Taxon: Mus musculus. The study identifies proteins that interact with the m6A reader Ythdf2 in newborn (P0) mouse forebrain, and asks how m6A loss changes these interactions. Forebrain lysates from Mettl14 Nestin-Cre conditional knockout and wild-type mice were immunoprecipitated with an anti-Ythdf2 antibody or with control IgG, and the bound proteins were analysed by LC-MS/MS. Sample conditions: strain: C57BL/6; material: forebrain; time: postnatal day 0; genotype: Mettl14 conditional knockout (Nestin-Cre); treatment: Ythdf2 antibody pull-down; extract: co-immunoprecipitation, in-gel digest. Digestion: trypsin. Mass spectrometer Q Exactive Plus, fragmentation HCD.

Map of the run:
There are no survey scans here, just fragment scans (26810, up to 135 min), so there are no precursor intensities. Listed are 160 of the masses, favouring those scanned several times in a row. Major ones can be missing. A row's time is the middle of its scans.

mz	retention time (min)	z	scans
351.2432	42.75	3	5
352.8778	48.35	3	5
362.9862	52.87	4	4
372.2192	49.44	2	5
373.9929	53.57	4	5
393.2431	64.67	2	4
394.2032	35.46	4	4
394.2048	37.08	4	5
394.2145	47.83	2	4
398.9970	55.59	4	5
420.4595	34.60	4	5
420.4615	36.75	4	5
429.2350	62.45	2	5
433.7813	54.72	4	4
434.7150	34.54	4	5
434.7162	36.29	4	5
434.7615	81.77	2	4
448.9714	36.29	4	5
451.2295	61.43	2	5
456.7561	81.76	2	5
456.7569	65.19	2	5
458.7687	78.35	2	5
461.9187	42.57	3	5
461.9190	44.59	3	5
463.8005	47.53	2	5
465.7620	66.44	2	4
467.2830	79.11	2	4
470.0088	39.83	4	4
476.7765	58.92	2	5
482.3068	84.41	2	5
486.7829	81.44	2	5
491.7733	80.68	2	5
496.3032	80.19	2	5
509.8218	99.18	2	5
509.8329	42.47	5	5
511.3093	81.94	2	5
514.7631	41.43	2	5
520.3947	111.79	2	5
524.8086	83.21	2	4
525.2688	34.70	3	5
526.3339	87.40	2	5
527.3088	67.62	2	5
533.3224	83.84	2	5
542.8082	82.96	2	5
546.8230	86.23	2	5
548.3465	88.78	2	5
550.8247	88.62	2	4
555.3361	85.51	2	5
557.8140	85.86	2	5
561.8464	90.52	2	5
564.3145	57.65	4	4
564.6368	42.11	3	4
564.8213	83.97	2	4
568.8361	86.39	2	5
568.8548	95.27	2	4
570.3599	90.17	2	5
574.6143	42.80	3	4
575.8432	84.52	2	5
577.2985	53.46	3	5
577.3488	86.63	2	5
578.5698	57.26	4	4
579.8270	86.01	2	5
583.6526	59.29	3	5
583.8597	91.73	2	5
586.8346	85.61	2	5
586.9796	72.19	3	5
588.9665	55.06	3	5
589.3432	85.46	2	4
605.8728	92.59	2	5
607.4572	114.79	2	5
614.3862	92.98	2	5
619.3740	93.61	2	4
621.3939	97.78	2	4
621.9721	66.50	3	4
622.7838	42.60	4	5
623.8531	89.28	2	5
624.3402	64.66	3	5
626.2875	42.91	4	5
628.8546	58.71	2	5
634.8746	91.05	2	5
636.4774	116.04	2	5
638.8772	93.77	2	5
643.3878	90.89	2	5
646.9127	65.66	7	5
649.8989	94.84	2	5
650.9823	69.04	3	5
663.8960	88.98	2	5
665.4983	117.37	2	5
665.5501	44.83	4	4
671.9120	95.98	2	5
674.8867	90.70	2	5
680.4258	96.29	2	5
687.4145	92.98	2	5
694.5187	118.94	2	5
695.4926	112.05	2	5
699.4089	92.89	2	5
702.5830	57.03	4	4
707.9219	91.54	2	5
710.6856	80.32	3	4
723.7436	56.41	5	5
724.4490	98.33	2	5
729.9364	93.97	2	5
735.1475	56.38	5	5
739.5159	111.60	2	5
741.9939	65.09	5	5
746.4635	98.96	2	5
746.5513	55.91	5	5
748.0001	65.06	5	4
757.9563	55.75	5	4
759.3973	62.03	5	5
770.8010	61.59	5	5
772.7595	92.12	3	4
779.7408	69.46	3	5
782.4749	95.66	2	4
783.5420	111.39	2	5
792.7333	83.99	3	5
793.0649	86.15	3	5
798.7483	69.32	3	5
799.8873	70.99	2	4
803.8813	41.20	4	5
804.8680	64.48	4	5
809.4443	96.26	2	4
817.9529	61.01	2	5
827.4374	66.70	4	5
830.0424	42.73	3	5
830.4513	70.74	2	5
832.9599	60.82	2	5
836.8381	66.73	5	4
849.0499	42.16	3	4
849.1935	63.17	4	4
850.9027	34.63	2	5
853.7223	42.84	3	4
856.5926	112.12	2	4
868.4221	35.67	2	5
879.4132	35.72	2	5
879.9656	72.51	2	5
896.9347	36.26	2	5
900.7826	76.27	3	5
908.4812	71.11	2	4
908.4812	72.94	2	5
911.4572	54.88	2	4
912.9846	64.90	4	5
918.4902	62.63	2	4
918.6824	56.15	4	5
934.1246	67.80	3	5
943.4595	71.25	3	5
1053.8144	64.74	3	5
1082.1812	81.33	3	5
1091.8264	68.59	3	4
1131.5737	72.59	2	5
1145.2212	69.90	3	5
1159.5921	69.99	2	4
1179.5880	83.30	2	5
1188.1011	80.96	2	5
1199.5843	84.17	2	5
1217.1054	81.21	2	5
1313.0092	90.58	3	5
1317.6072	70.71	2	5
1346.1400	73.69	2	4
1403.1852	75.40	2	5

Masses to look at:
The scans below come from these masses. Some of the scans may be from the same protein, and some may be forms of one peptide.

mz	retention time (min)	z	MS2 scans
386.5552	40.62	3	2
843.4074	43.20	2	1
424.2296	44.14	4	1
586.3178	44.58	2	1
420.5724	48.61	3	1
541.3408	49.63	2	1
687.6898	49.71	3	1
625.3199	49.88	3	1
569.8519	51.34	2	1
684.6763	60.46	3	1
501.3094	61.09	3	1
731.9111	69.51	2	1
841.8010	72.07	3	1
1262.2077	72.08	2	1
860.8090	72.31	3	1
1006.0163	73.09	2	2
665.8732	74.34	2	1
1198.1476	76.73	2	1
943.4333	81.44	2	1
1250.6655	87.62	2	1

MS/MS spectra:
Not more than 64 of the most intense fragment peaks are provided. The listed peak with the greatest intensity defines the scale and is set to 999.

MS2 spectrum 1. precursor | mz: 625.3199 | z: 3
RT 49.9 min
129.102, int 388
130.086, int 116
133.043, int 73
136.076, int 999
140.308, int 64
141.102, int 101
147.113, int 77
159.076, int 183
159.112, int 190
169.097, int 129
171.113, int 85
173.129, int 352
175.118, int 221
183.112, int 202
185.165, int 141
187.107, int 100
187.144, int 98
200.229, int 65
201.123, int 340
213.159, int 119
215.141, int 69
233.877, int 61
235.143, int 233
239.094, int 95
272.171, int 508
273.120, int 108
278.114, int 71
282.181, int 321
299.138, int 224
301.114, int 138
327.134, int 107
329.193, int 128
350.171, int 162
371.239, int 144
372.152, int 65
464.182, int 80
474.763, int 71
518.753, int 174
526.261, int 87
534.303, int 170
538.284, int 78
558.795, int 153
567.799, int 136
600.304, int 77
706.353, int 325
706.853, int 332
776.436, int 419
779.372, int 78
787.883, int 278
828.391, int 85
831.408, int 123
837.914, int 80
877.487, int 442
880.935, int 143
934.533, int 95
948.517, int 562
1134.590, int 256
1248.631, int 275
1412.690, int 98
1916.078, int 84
First choice: ISVYYNE[Carbamidomethyl]ATGGKYVPR
Conf.: 0.90
Protein: Tubulin beta-5 chain (Tubb5, P99024)
Identified fragments: 136.076 [imm. Y]; 159.076 [internal-TG]; 159.112 [internal-SV-CO]; 169.097 [internal-SV-H2O]; 173.129 [a2]; 175.118 [y1]; 183.112 [b2-H2O]; 187.107 [internal-SV]; 201.123 [b2]; 272.171 [y2]; 273.120 [internal-NE[Carbamidomethyl]-CO]; 278.114 [internal-YN]; 282.181 [b3-H2O]; 299.138 [internal-YY-CO]; 301.114 [internal-NE[Carbamidomethyl]]; 327.134 [internal-YY]; 350.171 [internal-SVY]; 371.239 [y3]; 372.152 [internal-NE[Carbamidomethyl]A]; 474.763 [y9 2+]; 534.303 [y4]; 558.795 [y10-H2O 2+]; 567.799 [y10 2+]; 706.353 [y12 2+]; 706.853 [y12 2+ iso1]; 776.436 [y7]; 779.372 [y13-NH3 2+]; 787.883 [y13 2+]; 877.487 [y8]; 880.935 [y15 2+]; 948.517 [y9]; 1134.590 [y10]; 1248.631 [y11]

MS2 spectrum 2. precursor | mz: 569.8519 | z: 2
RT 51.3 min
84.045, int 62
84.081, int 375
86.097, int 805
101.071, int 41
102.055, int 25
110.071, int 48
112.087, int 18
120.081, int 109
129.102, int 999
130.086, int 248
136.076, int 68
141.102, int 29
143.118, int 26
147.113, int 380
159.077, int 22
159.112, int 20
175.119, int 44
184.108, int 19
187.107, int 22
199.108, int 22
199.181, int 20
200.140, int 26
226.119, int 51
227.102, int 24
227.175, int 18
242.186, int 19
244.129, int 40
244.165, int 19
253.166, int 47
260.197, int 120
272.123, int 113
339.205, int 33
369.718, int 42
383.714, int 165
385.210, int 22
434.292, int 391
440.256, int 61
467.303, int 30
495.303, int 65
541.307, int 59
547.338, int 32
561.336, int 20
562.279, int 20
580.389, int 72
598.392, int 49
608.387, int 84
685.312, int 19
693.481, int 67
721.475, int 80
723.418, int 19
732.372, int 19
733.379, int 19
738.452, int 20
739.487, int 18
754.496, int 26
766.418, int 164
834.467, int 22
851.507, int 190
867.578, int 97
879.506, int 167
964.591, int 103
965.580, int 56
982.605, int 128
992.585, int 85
First choice: [Carbamidomethyl]-VDIRPQLLK
Conf.: 0.85
Close rivals: anything else - 0.15
Protein: Heterochromatin protein 1-binding protein 3 (Hp1bp3, Q3TEA8)
Identified fragments: 84.045 [imm. Q-NH3]; 84.081 [imm. K-NH3]; 86.097 [imm. L/I]; 101.071 [imm. Q]; 112.087 [imm. R-NH3]; 129.102 [a1]; 130.086 [y1-NH3]; 147.113 [y1]; 199.181 [internal-LL-CO]; 226.119 [internal-PQ]; 227.175 [internal-LL]; 242.186 [y2-H2O]; 244.129 [a2]; 260.197 [y2]; 272.123 [b2]; 339.205 [internal-PQL]; 383.714 [b6 2+]; 385.210 [b3]; 434.292 [y7 2+]; 440.256 [b7 2+]; 495.303 [internal-IRPQ]; 541.307 [b4]; 561.336 [prec-NH3 2+]; 598.392 [y5]; 754.496 [y6]; 766.418 [b6]; 851.507 [a7]; 867.578 [y7]; 879.506 [b7]; 964.591 [y8-H2O]; 965.580 [y8-NH3]; 982.605 [y8]; 992.585 [b8]

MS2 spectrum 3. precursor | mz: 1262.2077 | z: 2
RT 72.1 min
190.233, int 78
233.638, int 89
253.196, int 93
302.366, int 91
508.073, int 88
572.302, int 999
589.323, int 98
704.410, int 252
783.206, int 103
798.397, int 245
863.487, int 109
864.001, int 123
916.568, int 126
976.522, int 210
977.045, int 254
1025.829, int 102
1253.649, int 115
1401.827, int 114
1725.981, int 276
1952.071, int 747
First choice: KGSALDPEPQVKLEDVLPLAFTR
Conf.: 0.60
Close rivals: anything else - 0.40
Protein: Heterochromatin protein 1-binding protein 3 (Hp1bp3, Q3TEA8), if the peptide is right
Identified fragments: 572.302 [b6]; 704.410 [y6]; 798.397 [b8]; 863.487 [y15 2+]; 916.568 [y8]; 1401.827 [y12]; 1725.981 [y15]; 1952.071 [y17]

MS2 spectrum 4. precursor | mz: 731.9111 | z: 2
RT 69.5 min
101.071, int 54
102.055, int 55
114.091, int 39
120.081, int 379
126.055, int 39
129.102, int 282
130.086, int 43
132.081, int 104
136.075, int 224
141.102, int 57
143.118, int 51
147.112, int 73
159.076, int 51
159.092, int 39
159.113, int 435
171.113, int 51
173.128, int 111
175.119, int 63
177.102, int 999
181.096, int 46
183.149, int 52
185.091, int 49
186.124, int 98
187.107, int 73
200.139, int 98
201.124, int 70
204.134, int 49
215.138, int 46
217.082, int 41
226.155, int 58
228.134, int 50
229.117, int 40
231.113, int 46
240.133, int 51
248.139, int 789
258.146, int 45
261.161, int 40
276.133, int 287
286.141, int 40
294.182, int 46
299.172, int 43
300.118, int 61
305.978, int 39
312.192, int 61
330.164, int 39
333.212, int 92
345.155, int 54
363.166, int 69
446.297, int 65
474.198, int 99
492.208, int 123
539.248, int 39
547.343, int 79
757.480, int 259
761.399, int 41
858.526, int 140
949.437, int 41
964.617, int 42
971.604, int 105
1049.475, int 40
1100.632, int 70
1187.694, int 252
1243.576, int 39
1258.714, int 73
First choice: [Carbamidomethyl]-FASEITPITISVK
Conf.: 0.85
Close rivals: anything else - 0.15
Protein: Acetyl-CoA acetyltransferase, mitochondrial (Acat1, Q8QZT1)
Identified fragments: 102.055 [imm. E]; 120.081 [imm. F]; 129.102 [y1-H2O]; 130.086 [y1-NH3]; 147.112 [y1]; 159.076 [internal-AS]; 159.113 [internal-SV-CO]; 173.128 [internal-IS-CO]; 177.102 [a1]; 187.107 [internal-SV]; 201.124 [internal-IS]; 215.138 [internal-IT]; 217.082 [internal-SE]; 248.139 [a2]; 276.133 [b2]; 294.182 [internal-ITP-H2O]; 312.192 [internal-ITP]; 330.164 [internal-SEI]; 333.212 [y3]; 345.155 [b3-H2O]; 363.166 [b3]; 446.297 [y4]; 474.198 [b4-H2O]; 492.208 [b4]; 547.343 [y5]; 757.480 [y7]; 858.526 [y8]; 971.604 [y9]; 1187.694 [y11]; 1258.714 [y12]

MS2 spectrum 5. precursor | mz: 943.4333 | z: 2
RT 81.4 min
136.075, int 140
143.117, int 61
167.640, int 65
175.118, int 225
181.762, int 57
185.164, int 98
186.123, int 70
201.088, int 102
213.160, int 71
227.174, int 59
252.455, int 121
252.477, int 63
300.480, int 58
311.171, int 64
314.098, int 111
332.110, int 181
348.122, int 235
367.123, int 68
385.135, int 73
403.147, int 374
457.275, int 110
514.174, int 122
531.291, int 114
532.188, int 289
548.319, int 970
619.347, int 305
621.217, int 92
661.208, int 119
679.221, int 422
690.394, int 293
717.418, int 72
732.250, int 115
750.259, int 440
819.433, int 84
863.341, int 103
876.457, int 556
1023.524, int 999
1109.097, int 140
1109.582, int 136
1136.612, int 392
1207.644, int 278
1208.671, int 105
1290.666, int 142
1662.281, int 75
First choice: [Acetyl]-SSDAEM[Oxidation]AIFGEAAPYLR
Conf.: 0.99
Protein: Myosin, heavy polypeptide 13, skeletal muscle (Myh13, B1AR69)
Identified fragments: 136.075 [imm. Y]; 175.118 [y1]; 201.088 [internal-AE]; 314.098 [b3-H2O]; 332.110 [b3]; 348.122 [internal-AEM[Oxidation]]; 385.135 [b4-H2O]; 403.147 [b4]; 514.174 [b5-H2O]; 531.291 [y4-NH3]; 532.188 [b5]; 548.319 [y4]; 619.347 [y5]; 661.208 [b6-H2O]; 679.221 [b6]; 690.394 [y6]; 732.250 [b7-H2O]; 750.259 [b7]; 819.433 [y7]; 863.341 [b8]; 876.457 [y8]; 1023.524 [y9]; 1136.612 [y10]; 1207.644 [y11]

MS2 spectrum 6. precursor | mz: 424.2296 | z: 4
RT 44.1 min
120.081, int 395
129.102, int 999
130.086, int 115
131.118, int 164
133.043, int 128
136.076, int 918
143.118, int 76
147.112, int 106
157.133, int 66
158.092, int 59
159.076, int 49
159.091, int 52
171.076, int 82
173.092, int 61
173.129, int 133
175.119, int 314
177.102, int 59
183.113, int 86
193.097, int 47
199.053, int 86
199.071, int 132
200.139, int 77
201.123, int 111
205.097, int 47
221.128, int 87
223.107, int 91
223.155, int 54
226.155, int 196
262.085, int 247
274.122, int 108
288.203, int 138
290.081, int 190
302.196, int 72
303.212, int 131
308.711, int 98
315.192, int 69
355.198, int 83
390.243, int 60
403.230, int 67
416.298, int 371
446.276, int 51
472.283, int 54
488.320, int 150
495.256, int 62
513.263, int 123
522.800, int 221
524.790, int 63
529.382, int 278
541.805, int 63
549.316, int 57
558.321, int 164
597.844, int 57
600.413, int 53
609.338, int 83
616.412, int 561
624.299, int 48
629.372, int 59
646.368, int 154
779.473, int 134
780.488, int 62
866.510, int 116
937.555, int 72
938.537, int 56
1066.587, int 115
First choice: LC[Carbamidomethyl]EPKEASYSLIRK
Conf.: 0.99
Protein: Heterochromatin protein 1-binding protein 3 (Hp1bp3, Q3TEA8)
Identified fragments: 129.102 [y1-H2O]; 130.086 [y1-NH3]; 133.043 [imm. C(cam)]; 136.076 [imm. Y]; 147.112 [y1]; 200.139 [y3-NH3 2+]; 274.122 [b2]; 303.212 [y2]; 308.711 [y5 2+]; 355.198 [internal-EPK]; 390.243 [y6 2+]; 416.298 [y3]; 513.263 [internal-PKEAS]; 524.790 [y9-H2O 2+]; 529.382 [y4]; 597.844 [y10 2+]; 616.412 [y5]; 646.368 [y11 2+]; 779.473 [y6]; 866.510 [y7]; 937.555 [y8]; 1066.587 [y9]

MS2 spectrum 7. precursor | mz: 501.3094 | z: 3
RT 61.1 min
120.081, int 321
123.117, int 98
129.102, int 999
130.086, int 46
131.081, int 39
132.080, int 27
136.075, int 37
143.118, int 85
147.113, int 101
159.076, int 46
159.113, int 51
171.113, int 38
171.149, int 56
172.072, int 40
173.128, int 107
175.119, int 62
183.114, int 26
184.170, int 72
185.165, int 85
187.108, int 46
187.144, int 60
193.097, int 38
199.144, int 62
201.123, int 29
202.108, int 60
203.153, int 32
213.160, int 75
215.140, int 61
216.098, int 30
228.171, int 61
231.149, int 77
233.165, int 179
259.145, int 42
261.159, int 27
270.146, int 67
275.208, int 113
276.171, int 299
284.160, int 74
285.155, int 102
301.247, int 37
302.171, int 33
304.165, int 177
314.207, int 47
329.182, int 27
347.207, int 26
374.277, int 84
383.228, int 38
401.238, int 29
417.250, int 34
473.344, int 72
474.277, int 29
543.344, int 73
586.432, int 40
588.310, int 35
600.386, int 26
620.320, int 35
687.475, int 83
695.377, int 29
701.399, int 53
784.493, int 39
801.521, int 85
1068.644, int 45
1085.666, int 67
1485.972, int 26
First choice: [Carbamidomethyl]-VFIGNLNTLVVKK
Conf.: 0.70
Close rivals: anything else - 0.30
Protein: Heterogeneous nuclear ribonucleoproteins C1/C2 (Hnrnpc, Q9Z204), if the peptide is right
Identified fragments: 120.081 [imm. F]; 129.102 [a1]; 130.086 [y1-NH3]; 143.118 [internal-IG-CO]; 147.113 [y1]; 171.113 [internal-IG]; 171.149 [internal-VV-CO]; 172.072 [internal-GN]; 185.165 [internal-LV-CO]; 187.144 [internal-TL-CO]; 199.144 [internal-VV]; 213.160 [internal-LV]; 215.140 [internal-TL]; 216.098 [internal-NT]; 228.171 [internal-VK]; 233.165 [internal-FI-CO]; 261.159 [internal-FI]; 275.208 [y2]; 276.171 [a2]; 285.155 [internal-IGN]; 304.165 [b2]; 314.207 [internal-TLV]; 329.182 [internal-LNT]; 374.277 [y3]; 417.250 [b3]; 473.344 [y4]; 474.277 [b4]; 543.344 [y10 2+]; 586.432 [y5]; 588.310 [b5]; 687.475 [y6]; 701.399 [b6]; 784.493 [y7-NH3]; 801.521 [y7]; 1068.644 [y10-NH3]; 1085.666 [y10]

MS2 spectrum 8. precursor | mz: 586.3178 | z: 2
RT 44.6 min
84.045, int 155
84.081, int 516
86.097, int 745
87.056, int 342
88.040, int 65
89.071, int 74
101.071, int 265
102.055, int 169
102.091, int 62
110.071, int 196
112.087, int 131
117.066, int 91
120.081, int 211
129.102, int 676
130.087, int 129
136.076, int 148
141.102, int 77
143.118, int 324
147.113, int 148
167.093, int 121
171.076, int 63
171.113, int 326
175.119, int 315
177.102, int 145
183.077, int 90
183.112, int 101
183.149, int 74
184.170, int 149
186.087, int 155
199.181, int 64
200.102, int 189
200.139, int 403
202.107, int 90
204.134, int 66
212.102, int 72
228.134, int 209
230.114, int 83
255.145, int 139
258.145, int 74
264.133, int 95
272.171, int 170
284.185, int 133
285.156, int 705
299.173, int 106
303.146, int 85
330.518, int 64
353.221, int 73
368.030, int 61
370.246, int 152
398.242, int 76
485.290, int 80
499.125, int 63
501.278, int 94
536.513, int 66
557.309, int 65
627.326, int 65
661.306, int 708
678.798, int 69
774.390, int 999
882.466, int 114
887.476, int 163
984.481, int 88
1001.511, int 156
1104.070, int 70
First choice: VANIIC[Carbamidomethyl]TQPR
Conf.: 0.99
Protein: Putative ATP-dependent RNA helicase DHX57 (Dhx57, Q6P5D3)
Identified fragments: 84.045 [imm. Q-NH3]; 86.097 [imm. L/I]; 87.056 [imm. N]; 101.071 [imm. Q]; 112.087 [imm. R-NH3]; 143.118 [a2]; 171.113 [b2]; 175.119 [y1]; 186.087 [internal-AN]; 200.139 [internal-NI-CO]; 212.102 [internal-TQ-H2O]; 228.134 [internal-NI]; 230.114 [internal-TQ]; 255.145 [y2-NH3]; 272.171 [y2]; 285.156 [b3]; 299.173 [internal-ANI]; 370.246 [a4]; 398.242 [b4]; 501.278 [y4]; 661.306 [y5]; 774.390 [y6]; 887.476 [y7]; 984.481 [y8-NH3]; 1001.511 [y8]

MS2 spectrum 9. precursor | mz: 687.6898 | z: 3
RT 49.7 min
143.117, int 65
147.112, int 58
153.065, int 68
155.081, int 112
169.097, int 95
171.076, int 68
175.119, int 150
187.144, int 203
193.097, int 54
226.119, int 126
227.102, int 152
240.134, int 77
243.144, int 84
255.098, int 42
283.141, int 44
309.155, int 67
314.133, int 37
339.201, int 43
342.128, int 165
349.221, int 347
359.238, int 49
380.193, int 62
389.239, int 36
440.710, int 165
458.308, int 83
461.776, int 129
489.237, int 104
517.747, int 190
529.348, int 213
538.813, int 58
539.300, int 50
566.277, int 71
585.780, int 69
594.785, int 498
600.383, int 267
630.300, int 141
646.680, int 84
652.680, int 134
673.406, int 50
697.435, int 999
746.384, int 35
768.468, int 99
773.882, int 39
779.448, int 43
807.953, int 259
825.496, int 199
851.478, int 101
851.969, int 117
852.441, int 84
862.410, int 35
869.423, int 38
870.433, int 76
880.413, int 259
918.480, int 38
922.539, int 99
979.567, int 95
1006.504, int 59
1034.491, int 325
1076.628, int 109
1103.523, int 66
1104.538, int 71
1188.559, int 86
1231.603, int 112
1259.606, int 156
First choice: not identified

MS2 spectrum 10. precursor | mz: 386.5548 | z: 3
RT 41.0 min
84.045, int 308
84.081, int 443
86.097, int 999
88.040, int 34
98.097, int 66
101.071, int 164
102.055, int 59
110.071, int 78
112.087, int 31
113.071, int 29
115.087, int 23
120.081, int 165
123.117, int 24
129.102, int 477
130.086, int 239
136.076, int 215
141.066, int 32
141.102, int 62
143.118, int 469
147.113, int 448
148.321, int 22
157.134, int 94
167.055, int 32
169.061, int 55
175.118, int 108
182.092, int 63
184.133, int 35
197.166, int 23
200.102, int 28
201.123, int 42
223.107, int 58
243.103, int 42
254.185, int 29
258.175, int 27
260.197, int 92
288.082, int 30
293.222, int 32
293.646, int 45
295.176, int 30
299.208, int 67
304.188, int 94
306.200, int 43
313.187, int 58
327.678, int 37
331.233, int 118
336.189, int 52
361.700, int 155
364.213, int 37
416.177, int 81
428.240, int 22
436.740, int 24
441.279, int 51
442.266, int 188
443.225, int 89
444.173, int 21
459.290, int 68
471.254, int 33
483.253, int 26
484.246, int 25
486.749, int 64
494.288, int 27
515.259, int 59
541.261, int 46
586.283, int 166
First choice: [Carbamidomethyl]-LKGDDLQAIK
Conf.: 0.55
Close rivals: LK[Carbamidomethyl]GDDLQAIK - 0.10; LKGD[Carbamidomethyl]DLQAIK - 0.05; anything else - 0.30
Protein: Heterogeneous nuclear ribonucleoproteins C1/C2 (Hnrnpc, Q9Z204), if the peptide is right
Identified fragments for the leading candidate: 84.045 [imm. Q-NH3]; 84.081 [imm. K-NH3]; 86.097 [imm. L/I]; 88.040 [imm. D]; 101.071 [imm. Q]; 129.102 [y1-H2O]; 130.086 [y1-NH3]; 141.102 [b2-H2O 2+]; 143.118 [a1]; 147.113 [y1]; 200.102 [internal-QA]; 260.197 [y2]; 288.082 [internal-GDD]; 293.646 [b5 2+]; 299.208 [b2]; 313.187 [internal-LQA]; 331.233 [y3]; 416.177 [internal-KGDD]; 441.279 [y4-H2O]; 442.266 [y4-NH3]; 459.290 [y4]; 471.254 [b4]; 586.283 [b5]

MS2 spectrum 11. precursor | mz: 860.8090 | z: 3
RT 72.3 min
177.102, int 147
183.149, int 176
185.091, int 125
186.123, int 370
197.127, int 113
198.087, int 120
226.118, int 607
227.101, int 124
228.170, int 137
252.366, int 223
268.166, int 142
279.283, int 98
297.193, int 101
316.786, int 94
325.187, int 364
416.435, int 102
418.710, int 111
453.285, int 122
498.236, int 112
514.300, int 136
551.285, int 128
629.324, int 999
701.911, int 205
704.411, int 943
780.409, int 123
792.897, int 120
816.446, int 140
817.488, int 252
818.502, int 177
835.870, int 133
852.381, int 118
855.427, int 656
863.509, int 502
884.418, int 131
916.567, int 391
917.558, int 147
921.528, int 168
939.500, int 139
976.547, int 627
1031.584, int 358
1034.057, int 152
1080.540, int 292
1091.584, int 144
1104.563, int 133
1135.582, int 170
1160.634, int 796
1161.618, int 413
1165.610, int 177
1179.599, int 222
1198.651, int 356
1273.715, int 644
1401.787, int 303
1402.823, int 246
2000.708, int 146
First choice: K[Carbamidomethyl]GSALDPEPQVKLEDVLPLAFTR
Conf.: 0.50
Close rivals: [Carbamidomethyl]-KGSALDPEPQVKLEDVLPLAFTR - 0.25; anything else - 0.25
Protein: Heterochromatin protein 1-binding protein 3 (Hp1bp3, Q3TEA8), if the peptide is right
Identified fragments for the leading candidate: 226.118 [b2-NH3]; 227.101 [internal-PE]; 228.170 [internal-VK]; 325.187 [internal-PQV]; 453.285 [internal-PQVK]; 514.300 [b5]; 551.285 [internal-PEPQV]; 629.324 [b6]; 704.411 [y6]; 817.488 [y7]; 855.427 [b8]; 863.509 [y15 2+]; 916.567 [y8]; 976.547 [y17 2+]; 1031.584 [y9]; 1034.057 [y18 2+]; 1080.540 [b10]; 1160.634 [y10]; 1179.599 [b11]; 1273.715 [y11]; 1401.787 [y12]

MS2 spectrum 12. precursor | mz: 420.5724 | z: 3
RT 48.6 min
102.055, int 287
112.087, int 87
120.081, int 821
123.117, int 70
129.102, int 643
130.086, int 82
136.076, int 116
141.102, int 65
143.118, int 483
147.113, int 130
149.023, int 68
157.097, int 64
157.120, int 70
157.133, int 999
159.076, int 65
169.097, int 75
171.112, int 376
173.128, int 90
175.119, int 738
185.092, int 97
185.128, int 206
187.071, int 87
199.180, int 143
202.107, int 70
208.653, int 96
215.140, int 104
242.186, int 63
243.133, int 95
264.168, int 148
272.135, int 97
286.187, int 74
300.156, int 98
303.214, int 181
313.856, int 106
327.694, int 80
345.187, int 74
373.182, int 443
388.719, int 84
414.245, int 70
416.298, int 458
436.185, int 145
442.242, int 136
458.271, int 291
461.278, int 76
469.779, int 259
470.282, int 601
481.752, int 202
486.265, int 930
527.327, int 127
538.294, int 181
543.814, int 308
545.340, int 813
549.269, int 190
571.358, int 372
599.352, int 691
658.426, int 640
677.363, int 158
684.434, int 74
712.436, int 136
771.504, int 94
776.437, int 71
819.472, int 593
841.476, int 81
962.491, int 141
First choice: AILGEVKLC[Carbamidomethyl]EK
Conf.: 0.99
Protein: Elongation factor 1-gamma (Eef1g, Q9D8N0)
Identified fragments: 102.055 [imm. E]; 129.102 [y1-H2O]; 130.086 [y1-NH3]; 147.113 [y1]; 157.133 [a2]; 185.128 [b2]; 388.719 [y6 2+]; 436.185 [y3]; 481.752 [y8 2+]; 538.294 [y9 2+]; 549.269 [y4]; 677.363 [y5]; 776.437 [y6]; 962.491 [y8]

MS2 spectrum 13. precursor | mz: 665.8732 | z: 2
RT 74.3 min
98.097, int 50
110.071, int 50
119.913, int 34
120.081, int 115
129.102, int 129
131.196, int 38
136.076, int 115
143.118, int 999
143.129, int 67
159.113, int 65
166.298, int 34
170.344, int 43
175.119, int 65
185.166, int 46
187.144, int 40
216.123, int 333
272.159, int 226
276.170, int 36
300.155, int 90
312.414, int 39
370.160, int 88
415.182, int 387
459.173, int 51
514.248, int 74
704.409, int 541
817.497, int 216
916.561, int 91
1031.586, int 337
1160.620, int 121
First choice: [Carbamidomethyl]-LEDVLPLAFTR
Conf.: 0.85
Close rivals: anything else - 0.15
Protein: Heterochromatin protein 1-binding protein 3 (Hp1bp3, Q3TEA8)
Identified fragments: 120.081 [imm. F]; 143.118 [a1]; 175.119 [y1]; 272.159 [a2]; 276.170 [y2]; 300.155 [b2]; 415.182 [b3]; 514.248 [b4]; 704.409 [y6]; 817.497 [y7]; 916.561 [y8]; 1031.586 [y9]; 1160.620 [y10]

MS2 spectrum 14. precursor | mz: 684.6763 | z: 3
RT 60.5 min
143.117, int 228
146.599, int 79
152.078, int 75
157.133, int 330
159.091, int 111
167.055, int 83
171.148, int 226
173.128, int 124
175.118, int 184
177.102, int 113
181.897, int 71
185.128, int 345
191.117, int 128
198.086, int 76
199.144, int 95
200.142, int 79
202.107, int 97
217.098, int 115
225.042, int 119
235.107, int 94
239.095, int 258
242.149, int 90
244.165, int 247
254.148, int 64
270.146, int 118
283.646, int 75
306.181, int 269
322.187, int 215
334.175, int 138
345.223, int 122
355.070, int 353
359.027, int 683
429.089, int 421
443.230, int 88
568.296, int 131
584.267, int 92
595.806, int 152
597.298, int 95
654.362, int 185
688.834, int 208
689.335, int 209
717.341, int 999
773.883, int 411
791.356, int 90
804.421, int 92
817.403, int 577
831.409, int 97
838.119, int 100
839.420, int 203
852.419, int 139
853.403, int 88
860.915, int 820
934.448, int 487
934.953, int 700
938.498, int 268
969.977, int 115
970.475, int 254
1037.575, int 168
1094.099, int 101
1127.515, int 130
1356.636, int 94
First choice: LAFSSLGGEC[Carbamidomethyl]GESLAELRR
Conf.: 0.99
Protein: Microtubule cross-linking factor 2 (Mtcl2, E1U8D0)
Identified fragments: 157.133 [a2]; 175.118 [y1]; 185.128 [b2]; 688.834 [y12 2+]; 689.335 [y12 2+ iso1]; 717.341 [y13 2+]; 773.883 [y14 2+]; 817.403 [y15 2+]; 860.915 [y16 2+]; 934.448 [y17 2+]; 934.953 [y17 2+ iso1]

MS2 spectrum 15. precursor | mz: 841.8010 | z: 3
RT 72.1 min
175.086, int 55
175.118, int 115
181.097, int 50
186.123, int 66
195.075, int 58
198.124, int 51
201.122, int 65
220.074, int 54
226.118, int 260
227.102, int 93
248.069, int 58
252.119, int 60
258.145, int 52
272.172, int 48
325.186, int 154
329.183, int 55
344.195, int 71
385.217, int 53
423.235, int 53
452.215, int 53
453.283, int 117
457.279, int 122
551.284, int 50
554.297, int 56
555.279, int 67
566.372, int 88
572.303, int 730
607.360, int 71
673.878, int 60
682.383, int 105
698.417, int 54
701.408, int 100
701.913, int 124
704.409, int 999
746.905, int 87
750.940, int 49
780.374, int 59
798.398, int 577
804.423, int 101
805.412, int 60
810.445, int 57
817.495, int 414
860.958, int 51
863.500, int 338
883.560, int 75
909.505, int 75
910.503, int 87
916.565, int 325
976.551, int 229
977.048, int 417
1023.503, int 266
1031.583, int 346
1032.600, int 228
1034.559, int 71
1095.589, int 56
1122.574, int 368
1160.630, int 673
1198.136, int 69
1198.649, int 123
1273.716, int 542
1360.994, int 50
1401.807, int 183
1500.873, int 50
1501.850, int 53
Against scan 13, the neutral mass is about 1192.65 Da heavier. Recurring here: scan 13's y1, y6, y7, y8, y9 and y10.
First choice: KGSALDPEPQVKLEDVLPLAFTR
Conf.: 0.99
Protein: Heterochromatin protein 1-binding protein 3 (Hp1bp3, Q3TEA8)
Identified fragments: 175.118 [y1]; 186.123 [b2]; 198.124 [internal-PQ-CO]; 226.118 [internal-PQ]; 227.102 [internal-PE]; 325.186 [internal-PQV]; 329.183 [internal-GSAL]; 344.195 [b4]; 423.235 [y3]; 452.215 [internal-PEPQ]; 453.283 [internal-PQVK]; 457.279 [b5]; 551.284 [internal-PEPQV]; 554.297 [b6-H2O]; 555.279 [b6-NH3]; 572.303 [b6]; 607.360 [y5]; 673.878 [b13-NH3 2+]; 682.383 [b13 2+]; 701.408 [y12 2+]; 701.913 [y12 2+ iso1]; 704.409 [y6]; 746.905 [b14 2+]; 750.940 [y13 2+]; 780.374 [b8-H2O]; 798.398 [b8]; 804.423 [b15 2+]; 817.495 [y7]; 863.500 [y15 2+]; 910.503 [b17 2+]; 916.565 [y8]; 976.551 [y17 2+]; 977.048 [y17 2+ iso1]; 1023.503 [b10]; 1031.583 [y9]; 1122.574 [b11]; 1160.630 [y10]; 1198.136 [y22 2+]; 1273.716 [y11]; 1401.807 [y12]; 1500.873 [y13]

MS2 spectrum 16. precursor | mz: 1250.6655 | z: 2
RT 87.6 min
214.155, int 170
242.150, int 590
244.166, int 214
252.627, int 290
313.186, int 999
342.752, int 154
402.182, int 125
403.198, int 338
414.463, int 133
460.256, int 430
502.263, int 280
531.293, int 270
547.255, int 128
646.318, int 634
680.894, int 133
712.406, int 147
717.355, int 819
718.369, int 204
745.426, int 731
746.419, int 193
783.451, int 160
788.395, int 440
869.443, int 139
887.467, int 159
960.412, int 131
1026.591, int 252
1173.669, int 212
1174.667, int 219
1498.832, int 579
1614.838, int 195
First choice: [Carbamidomethyl]-IAAFADAAVDPIDFPLAPAYAVPK
Conf.: 0.75
Close rivals: anything else - 0.25
Protein: Acetyl-CoA acetyltransferase, mitochondrial (Acat1, Q8QZT1), if the peptide is right
Identified fragments: 214.155 [a2]; 242.150 [b2]; 244.166 [y2]; 313.186 [b3]; 403.198 [internal-APAY]; 460.256 [b4]; 502.263 [internal-PAYAV]; 531.293 [b5]; 646.318 [b6]; 717.355 [b7]; 745.426 [y7]; 788.395 [b8]; 887.467 [b9]; 1026.591 [y10]; 1173.669 [y11]; 1174.667 [y11 iso1]; 1498.832 [y14]

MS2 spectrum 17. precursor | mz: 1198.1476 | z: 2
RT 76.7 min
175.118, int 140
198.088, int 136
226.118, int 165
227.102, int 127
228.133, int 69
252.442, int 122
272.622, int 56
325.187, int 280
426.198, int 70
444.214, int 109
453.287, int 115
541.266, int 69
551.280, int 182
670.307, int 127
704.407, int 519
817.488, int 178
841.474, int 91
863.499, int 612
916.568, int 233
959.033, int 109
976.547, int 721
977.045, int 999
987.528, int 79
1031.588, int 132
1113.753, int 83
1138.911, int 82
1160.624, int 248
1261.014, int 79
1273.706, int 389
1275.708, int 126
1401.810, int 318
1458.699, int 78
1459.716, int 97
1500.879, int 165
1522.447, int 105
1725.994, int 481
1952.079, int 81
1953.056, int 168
Against scan 15, this peptide measures about 128.10 Da lighter. The peaks in common include scan 15's y8, y9, y10, y11, y12, y13, y15 2+ and y17 2+. Moved by the same mass: scan 15's b6 to 444.214 (b5 here), b8 to 670.307 (b7 here).
First choice: GSALDPEPQVKLEDVLPLAFTR
Conf.: 0.99
Protein: Heterochromatin protein 1-binding protein 3 (Hp1bp3, Q3TEA8)
Identified fragments: 175.118 [y1]; 198.088 [b3-H2O]; 226.118 [internal-PQ]; 227.102 [internal-PE]; 228.133 [internal-QV]; 325.187 [internal-PQV]; 426.198 [b5-H2O]; 444.214 [b5]; 541.266 [b6]; 551.280 [internal-PEPQV]; 670.307 [b7]; 704.407 [y6]; 817.488 [y7]; 863.499 [y15 2+]; 916.568 [y8]; 976.547 [y17 2+]; 977.045 [y17 2+ iso1]; 1031.588 [y9]; 1160.624 [y10]; 1273.706 [y11]; 1401.810 [y12]; 1500.879 [y13]; 1725.994 [y15]; 1952.079 [y17]

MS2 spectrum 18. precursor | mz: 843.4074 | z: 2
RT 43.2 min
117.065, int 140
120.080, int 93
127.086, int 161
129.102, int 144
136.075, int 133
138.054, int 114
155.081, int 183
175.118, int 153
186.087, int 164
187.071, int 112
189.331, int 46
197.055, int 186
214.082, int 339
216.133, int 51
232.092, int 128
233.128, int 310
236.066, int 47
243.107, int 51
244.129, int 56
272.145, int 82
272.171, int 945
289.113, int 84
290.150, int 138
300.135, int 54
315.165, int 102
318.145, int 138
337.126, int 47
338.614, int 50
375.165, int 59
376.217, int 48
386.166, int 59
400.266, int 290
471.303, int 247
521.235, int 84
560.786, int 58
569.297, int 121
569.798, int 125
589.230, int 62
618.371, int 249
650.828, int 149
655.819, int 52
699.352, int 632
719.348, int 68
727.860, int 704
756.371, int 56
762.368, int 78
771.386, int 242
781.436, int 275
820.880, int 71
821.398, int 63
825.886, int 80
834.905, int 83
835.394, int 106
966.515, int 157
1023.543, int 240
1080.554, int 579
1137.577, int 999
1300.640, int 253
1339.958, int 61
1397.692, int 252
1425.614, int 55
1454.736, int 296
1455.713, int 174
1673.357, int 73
First choice: [Carbamidomethyl]-SSGPYGGGGQYFAKPR
Conf.: 0.70
Close rivals: anything else - 0.30
Protein: Heterogeneous nuclear ribonucleoprotein A1 (Hnrnpa1, P49312), if the peptide is right
Identified fragments: 117.065 [a1]; 120.080 [imm. F]; 127.086 [internal-GP-CO]; 136.075 [imm. Y]; 155.081 [internal-GP]; 175.118 [y1]; 186.087 [internal-GQ]; 214.082 [b2-H2O]; 232.092 [b2]; 243.107 [internal-GGQ]; 272.171 [y2]; 289.113 [b3]; 318.145 [internal-GPY]; 375.165 [internal-GPYG]; 386.166 [b4]; 400.266 [y3]; 471.303 [y4]; 569.297 [y11 2+]; 569.798 [y11 2+ iso1]; 618.371 [y5]; 650.828 [y12 2+]; 699.352 [y13 2+]; 719.348 [y14-NH3 2+]; 727.860 [y14 2+]; 762.368 [y15-H2O 2+]; 781.436 [y6]; 966.515 [y8]; 1023.543 [y9]; 1080.554 [y10]; 1137.577 [y11]; 1300.640 [y12]; 1397.692 [y13]

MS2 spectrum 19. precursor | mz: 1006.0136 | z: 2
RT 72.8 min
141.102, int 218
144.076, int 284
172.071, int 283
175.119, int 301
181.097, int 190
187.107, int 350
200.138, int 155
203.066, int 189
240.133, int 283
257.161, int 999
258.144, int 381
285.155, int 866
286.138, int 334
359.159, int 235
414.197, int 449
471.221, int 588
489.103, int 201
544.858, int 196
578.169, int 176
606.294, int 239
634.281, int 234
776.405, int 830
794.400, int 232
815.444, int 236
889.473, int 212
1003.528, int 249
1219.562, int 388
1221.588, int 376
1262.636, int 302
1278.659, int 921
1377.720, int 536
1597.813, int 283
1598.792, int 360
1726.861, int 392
First choice: [Carbamidomethyl]-NLEGYVGFANLPNQVYR
Conf.: 0.90
Protein: Septin-7 (Septin7, O55131)
Identified fragments: 144.076 [a1]; 172.071 [b1]; 175.119 [y1]; 257.161 [a2]; 285.155 [b2]; 414.197 [b3]; 471.221 [b4]; 634.281 [b5]; 776.405 [y6]; 1003.528 [y8]; 1278.659 [y11]; 1377.720 [y12]; 1597.813 [y14]; 1726.861 [y15]

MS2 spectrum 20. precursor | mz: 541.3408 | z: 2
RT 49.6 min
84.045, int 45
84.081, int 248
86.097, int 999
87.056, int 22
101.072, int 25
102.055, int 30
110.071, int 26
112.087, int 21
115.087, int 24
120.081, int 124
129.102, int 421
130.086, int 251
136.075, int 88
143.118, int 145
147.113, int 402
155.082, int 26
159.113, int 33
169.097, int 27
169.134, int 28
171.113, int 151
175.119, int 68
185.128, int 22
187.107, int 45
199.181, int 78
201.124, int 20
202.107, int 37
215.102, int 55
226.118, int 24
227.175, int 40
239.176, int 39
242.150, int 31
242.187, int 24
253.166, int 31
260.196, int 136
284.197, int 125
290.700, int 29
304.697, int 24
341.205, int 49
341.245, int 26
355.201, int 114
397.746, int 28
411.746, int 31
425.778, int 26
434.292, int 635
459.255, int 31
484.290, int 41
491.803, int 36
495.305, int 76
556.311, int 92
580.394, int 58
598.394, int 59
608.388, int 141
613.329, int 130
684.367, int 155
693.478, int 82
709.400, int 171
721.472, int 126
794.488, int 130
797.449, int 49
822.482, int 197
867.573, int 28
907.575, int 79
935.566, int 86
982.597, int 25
Against scan 2, this peptide measures about 57.02 Da lighter. Recurring here: scan 2's y1, y2, y5, y7, y7 2+ and y8. Moved by the same mass, divided by the ion's charge: scan 2's b2 to 215.102, b4 to 484.290, b6 to 709.400, b6 2+ to 355.201, b7 to 822.482.
First choice: VDIRPQLLK
Conf.: 0.98
Protein: Heterochromatin protein 1-binding protein 3 (Hp1bp3, Q3TEA8)
Identified fragments: 84.045 [imm. Q-NH3]; 84.081 [imm. K-NH3]; 86.097 [imm. L/I]; 101.072 [imm. Q]; 112.087 [imm. R-NH3]; 129.102 [y1-H2O]; 130.086 [y1-NH3]; 147.113 [y1]; 187.107 [a2]; 199.181 [internal-LL-CO]; 215.102 [b2]; 226.118 [internal-PQ]; 227.175 [internal-LL]; 242.150 [internal-QL]; 242.187 [y2-H2O]; 260.196 [y2]; 355.201 [b6 2+]; 411.746 [b7 2+]; 425.778 [y7-NH3 2+]; 434.292 [y7 2+]; 484.290 [b4]; 491.803 [y8 2+]; 495.305 [internal-IRPQ]; 598.394 [y5]; 709.400 [b6]; 794.488 [a7]; 822.482 [b7]; 867.573 [y7]; 907.575 [a8]; 935.566 [b8]; 982.597 [y8]

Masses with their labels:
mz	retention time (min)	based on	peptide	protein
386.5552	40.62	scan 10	[Carbamidomethyl]-LKGDDLQAIK (uncertain)	Hnrnpc, if the peptide is right
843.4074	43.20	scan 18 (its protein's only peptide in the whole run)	[Carbamidomethyl]-SSGPYGGGGQYFAKPR (uncertain)	Hnrnpa1, if the peptide is right (rests on one peptide)
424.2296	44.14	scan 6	LC[Carbamidomethyl]EPKEASYSLIRK	Hp1bp3
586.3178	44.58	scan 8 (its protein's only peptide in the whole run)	VANIIC[Carbamidomethyl]TQPR	Dhx57 (rests on one peptide)
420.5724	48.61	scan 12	AILGEVKLC[Carbamidomethyl]EK	Eef1g
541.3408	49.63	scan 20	VDIRPQLLK	Hp1bp3
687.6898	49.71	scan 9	unknown	-
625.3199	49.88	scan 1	ISVYYNE[Carbamidomethyl]ATGGKYVPR	Tubb5
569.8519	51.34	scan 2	[Carbamidomethyl]-VDIRPQLLK	Hp1bp3
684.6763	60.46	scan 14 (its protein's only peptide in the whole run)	LAFSSLGGEC[Carbamidomethyl]GESLAELRR	Mtcl2 (rests on one peptide)
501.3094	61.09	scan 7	[Carbamidomethyl]-VFIGNLNTLVVKK (uncertain)	Hnrnpc, if the peptide is right
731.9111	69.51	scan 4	[Carbamidomethyl]-FASEITPITISVK	Acat1
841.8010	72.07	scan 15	KGSALDPEPQVKLEDVLPLAFTR	Hp1bp3
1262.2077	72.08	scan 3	KGSALDPEPQVKLEDVLPLAFTR (uncertain)	Hp1bp3, if the peptide is right
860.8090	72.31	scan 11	K[Carbamidomethyl]GSALDPEPQVKLEDVLPLAFTR (only a guess)	Hp1bp3, if the peptide is right
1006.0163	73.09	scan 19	[Carbamidomethyl]-NLEGYVGFANLPNQVYR	Septin7
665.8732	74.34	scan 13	[Carbamidomethyl]-LEDVLPLAFTR	Hp1bp3
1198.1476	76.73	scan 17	GSALDPEPQVKLEDVLPLAFTR	Hp1bp3
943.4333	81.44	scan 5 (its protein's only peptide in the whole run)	[Acetyl]-SSDAEM[Oxidation]AIFGEAAPYLR	Myh13 (rests on one peptide)
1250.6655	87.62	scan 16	[Carbamidomethyl]-IAAFADAAVDPIDFPLAPAYAVPK (uncertain)	Acat1, if the peptide is right

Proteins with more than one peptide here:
- Scans 2, 6, 13, 15, 17 and 20: 5 peptides of Heterochromatin protein 1-binding protein 3 (Hp1bp3, Q3TEA8). These scans cover residues 247-283 and 294-302 of its 554 residues. Scans 3 and 11 may belong here too.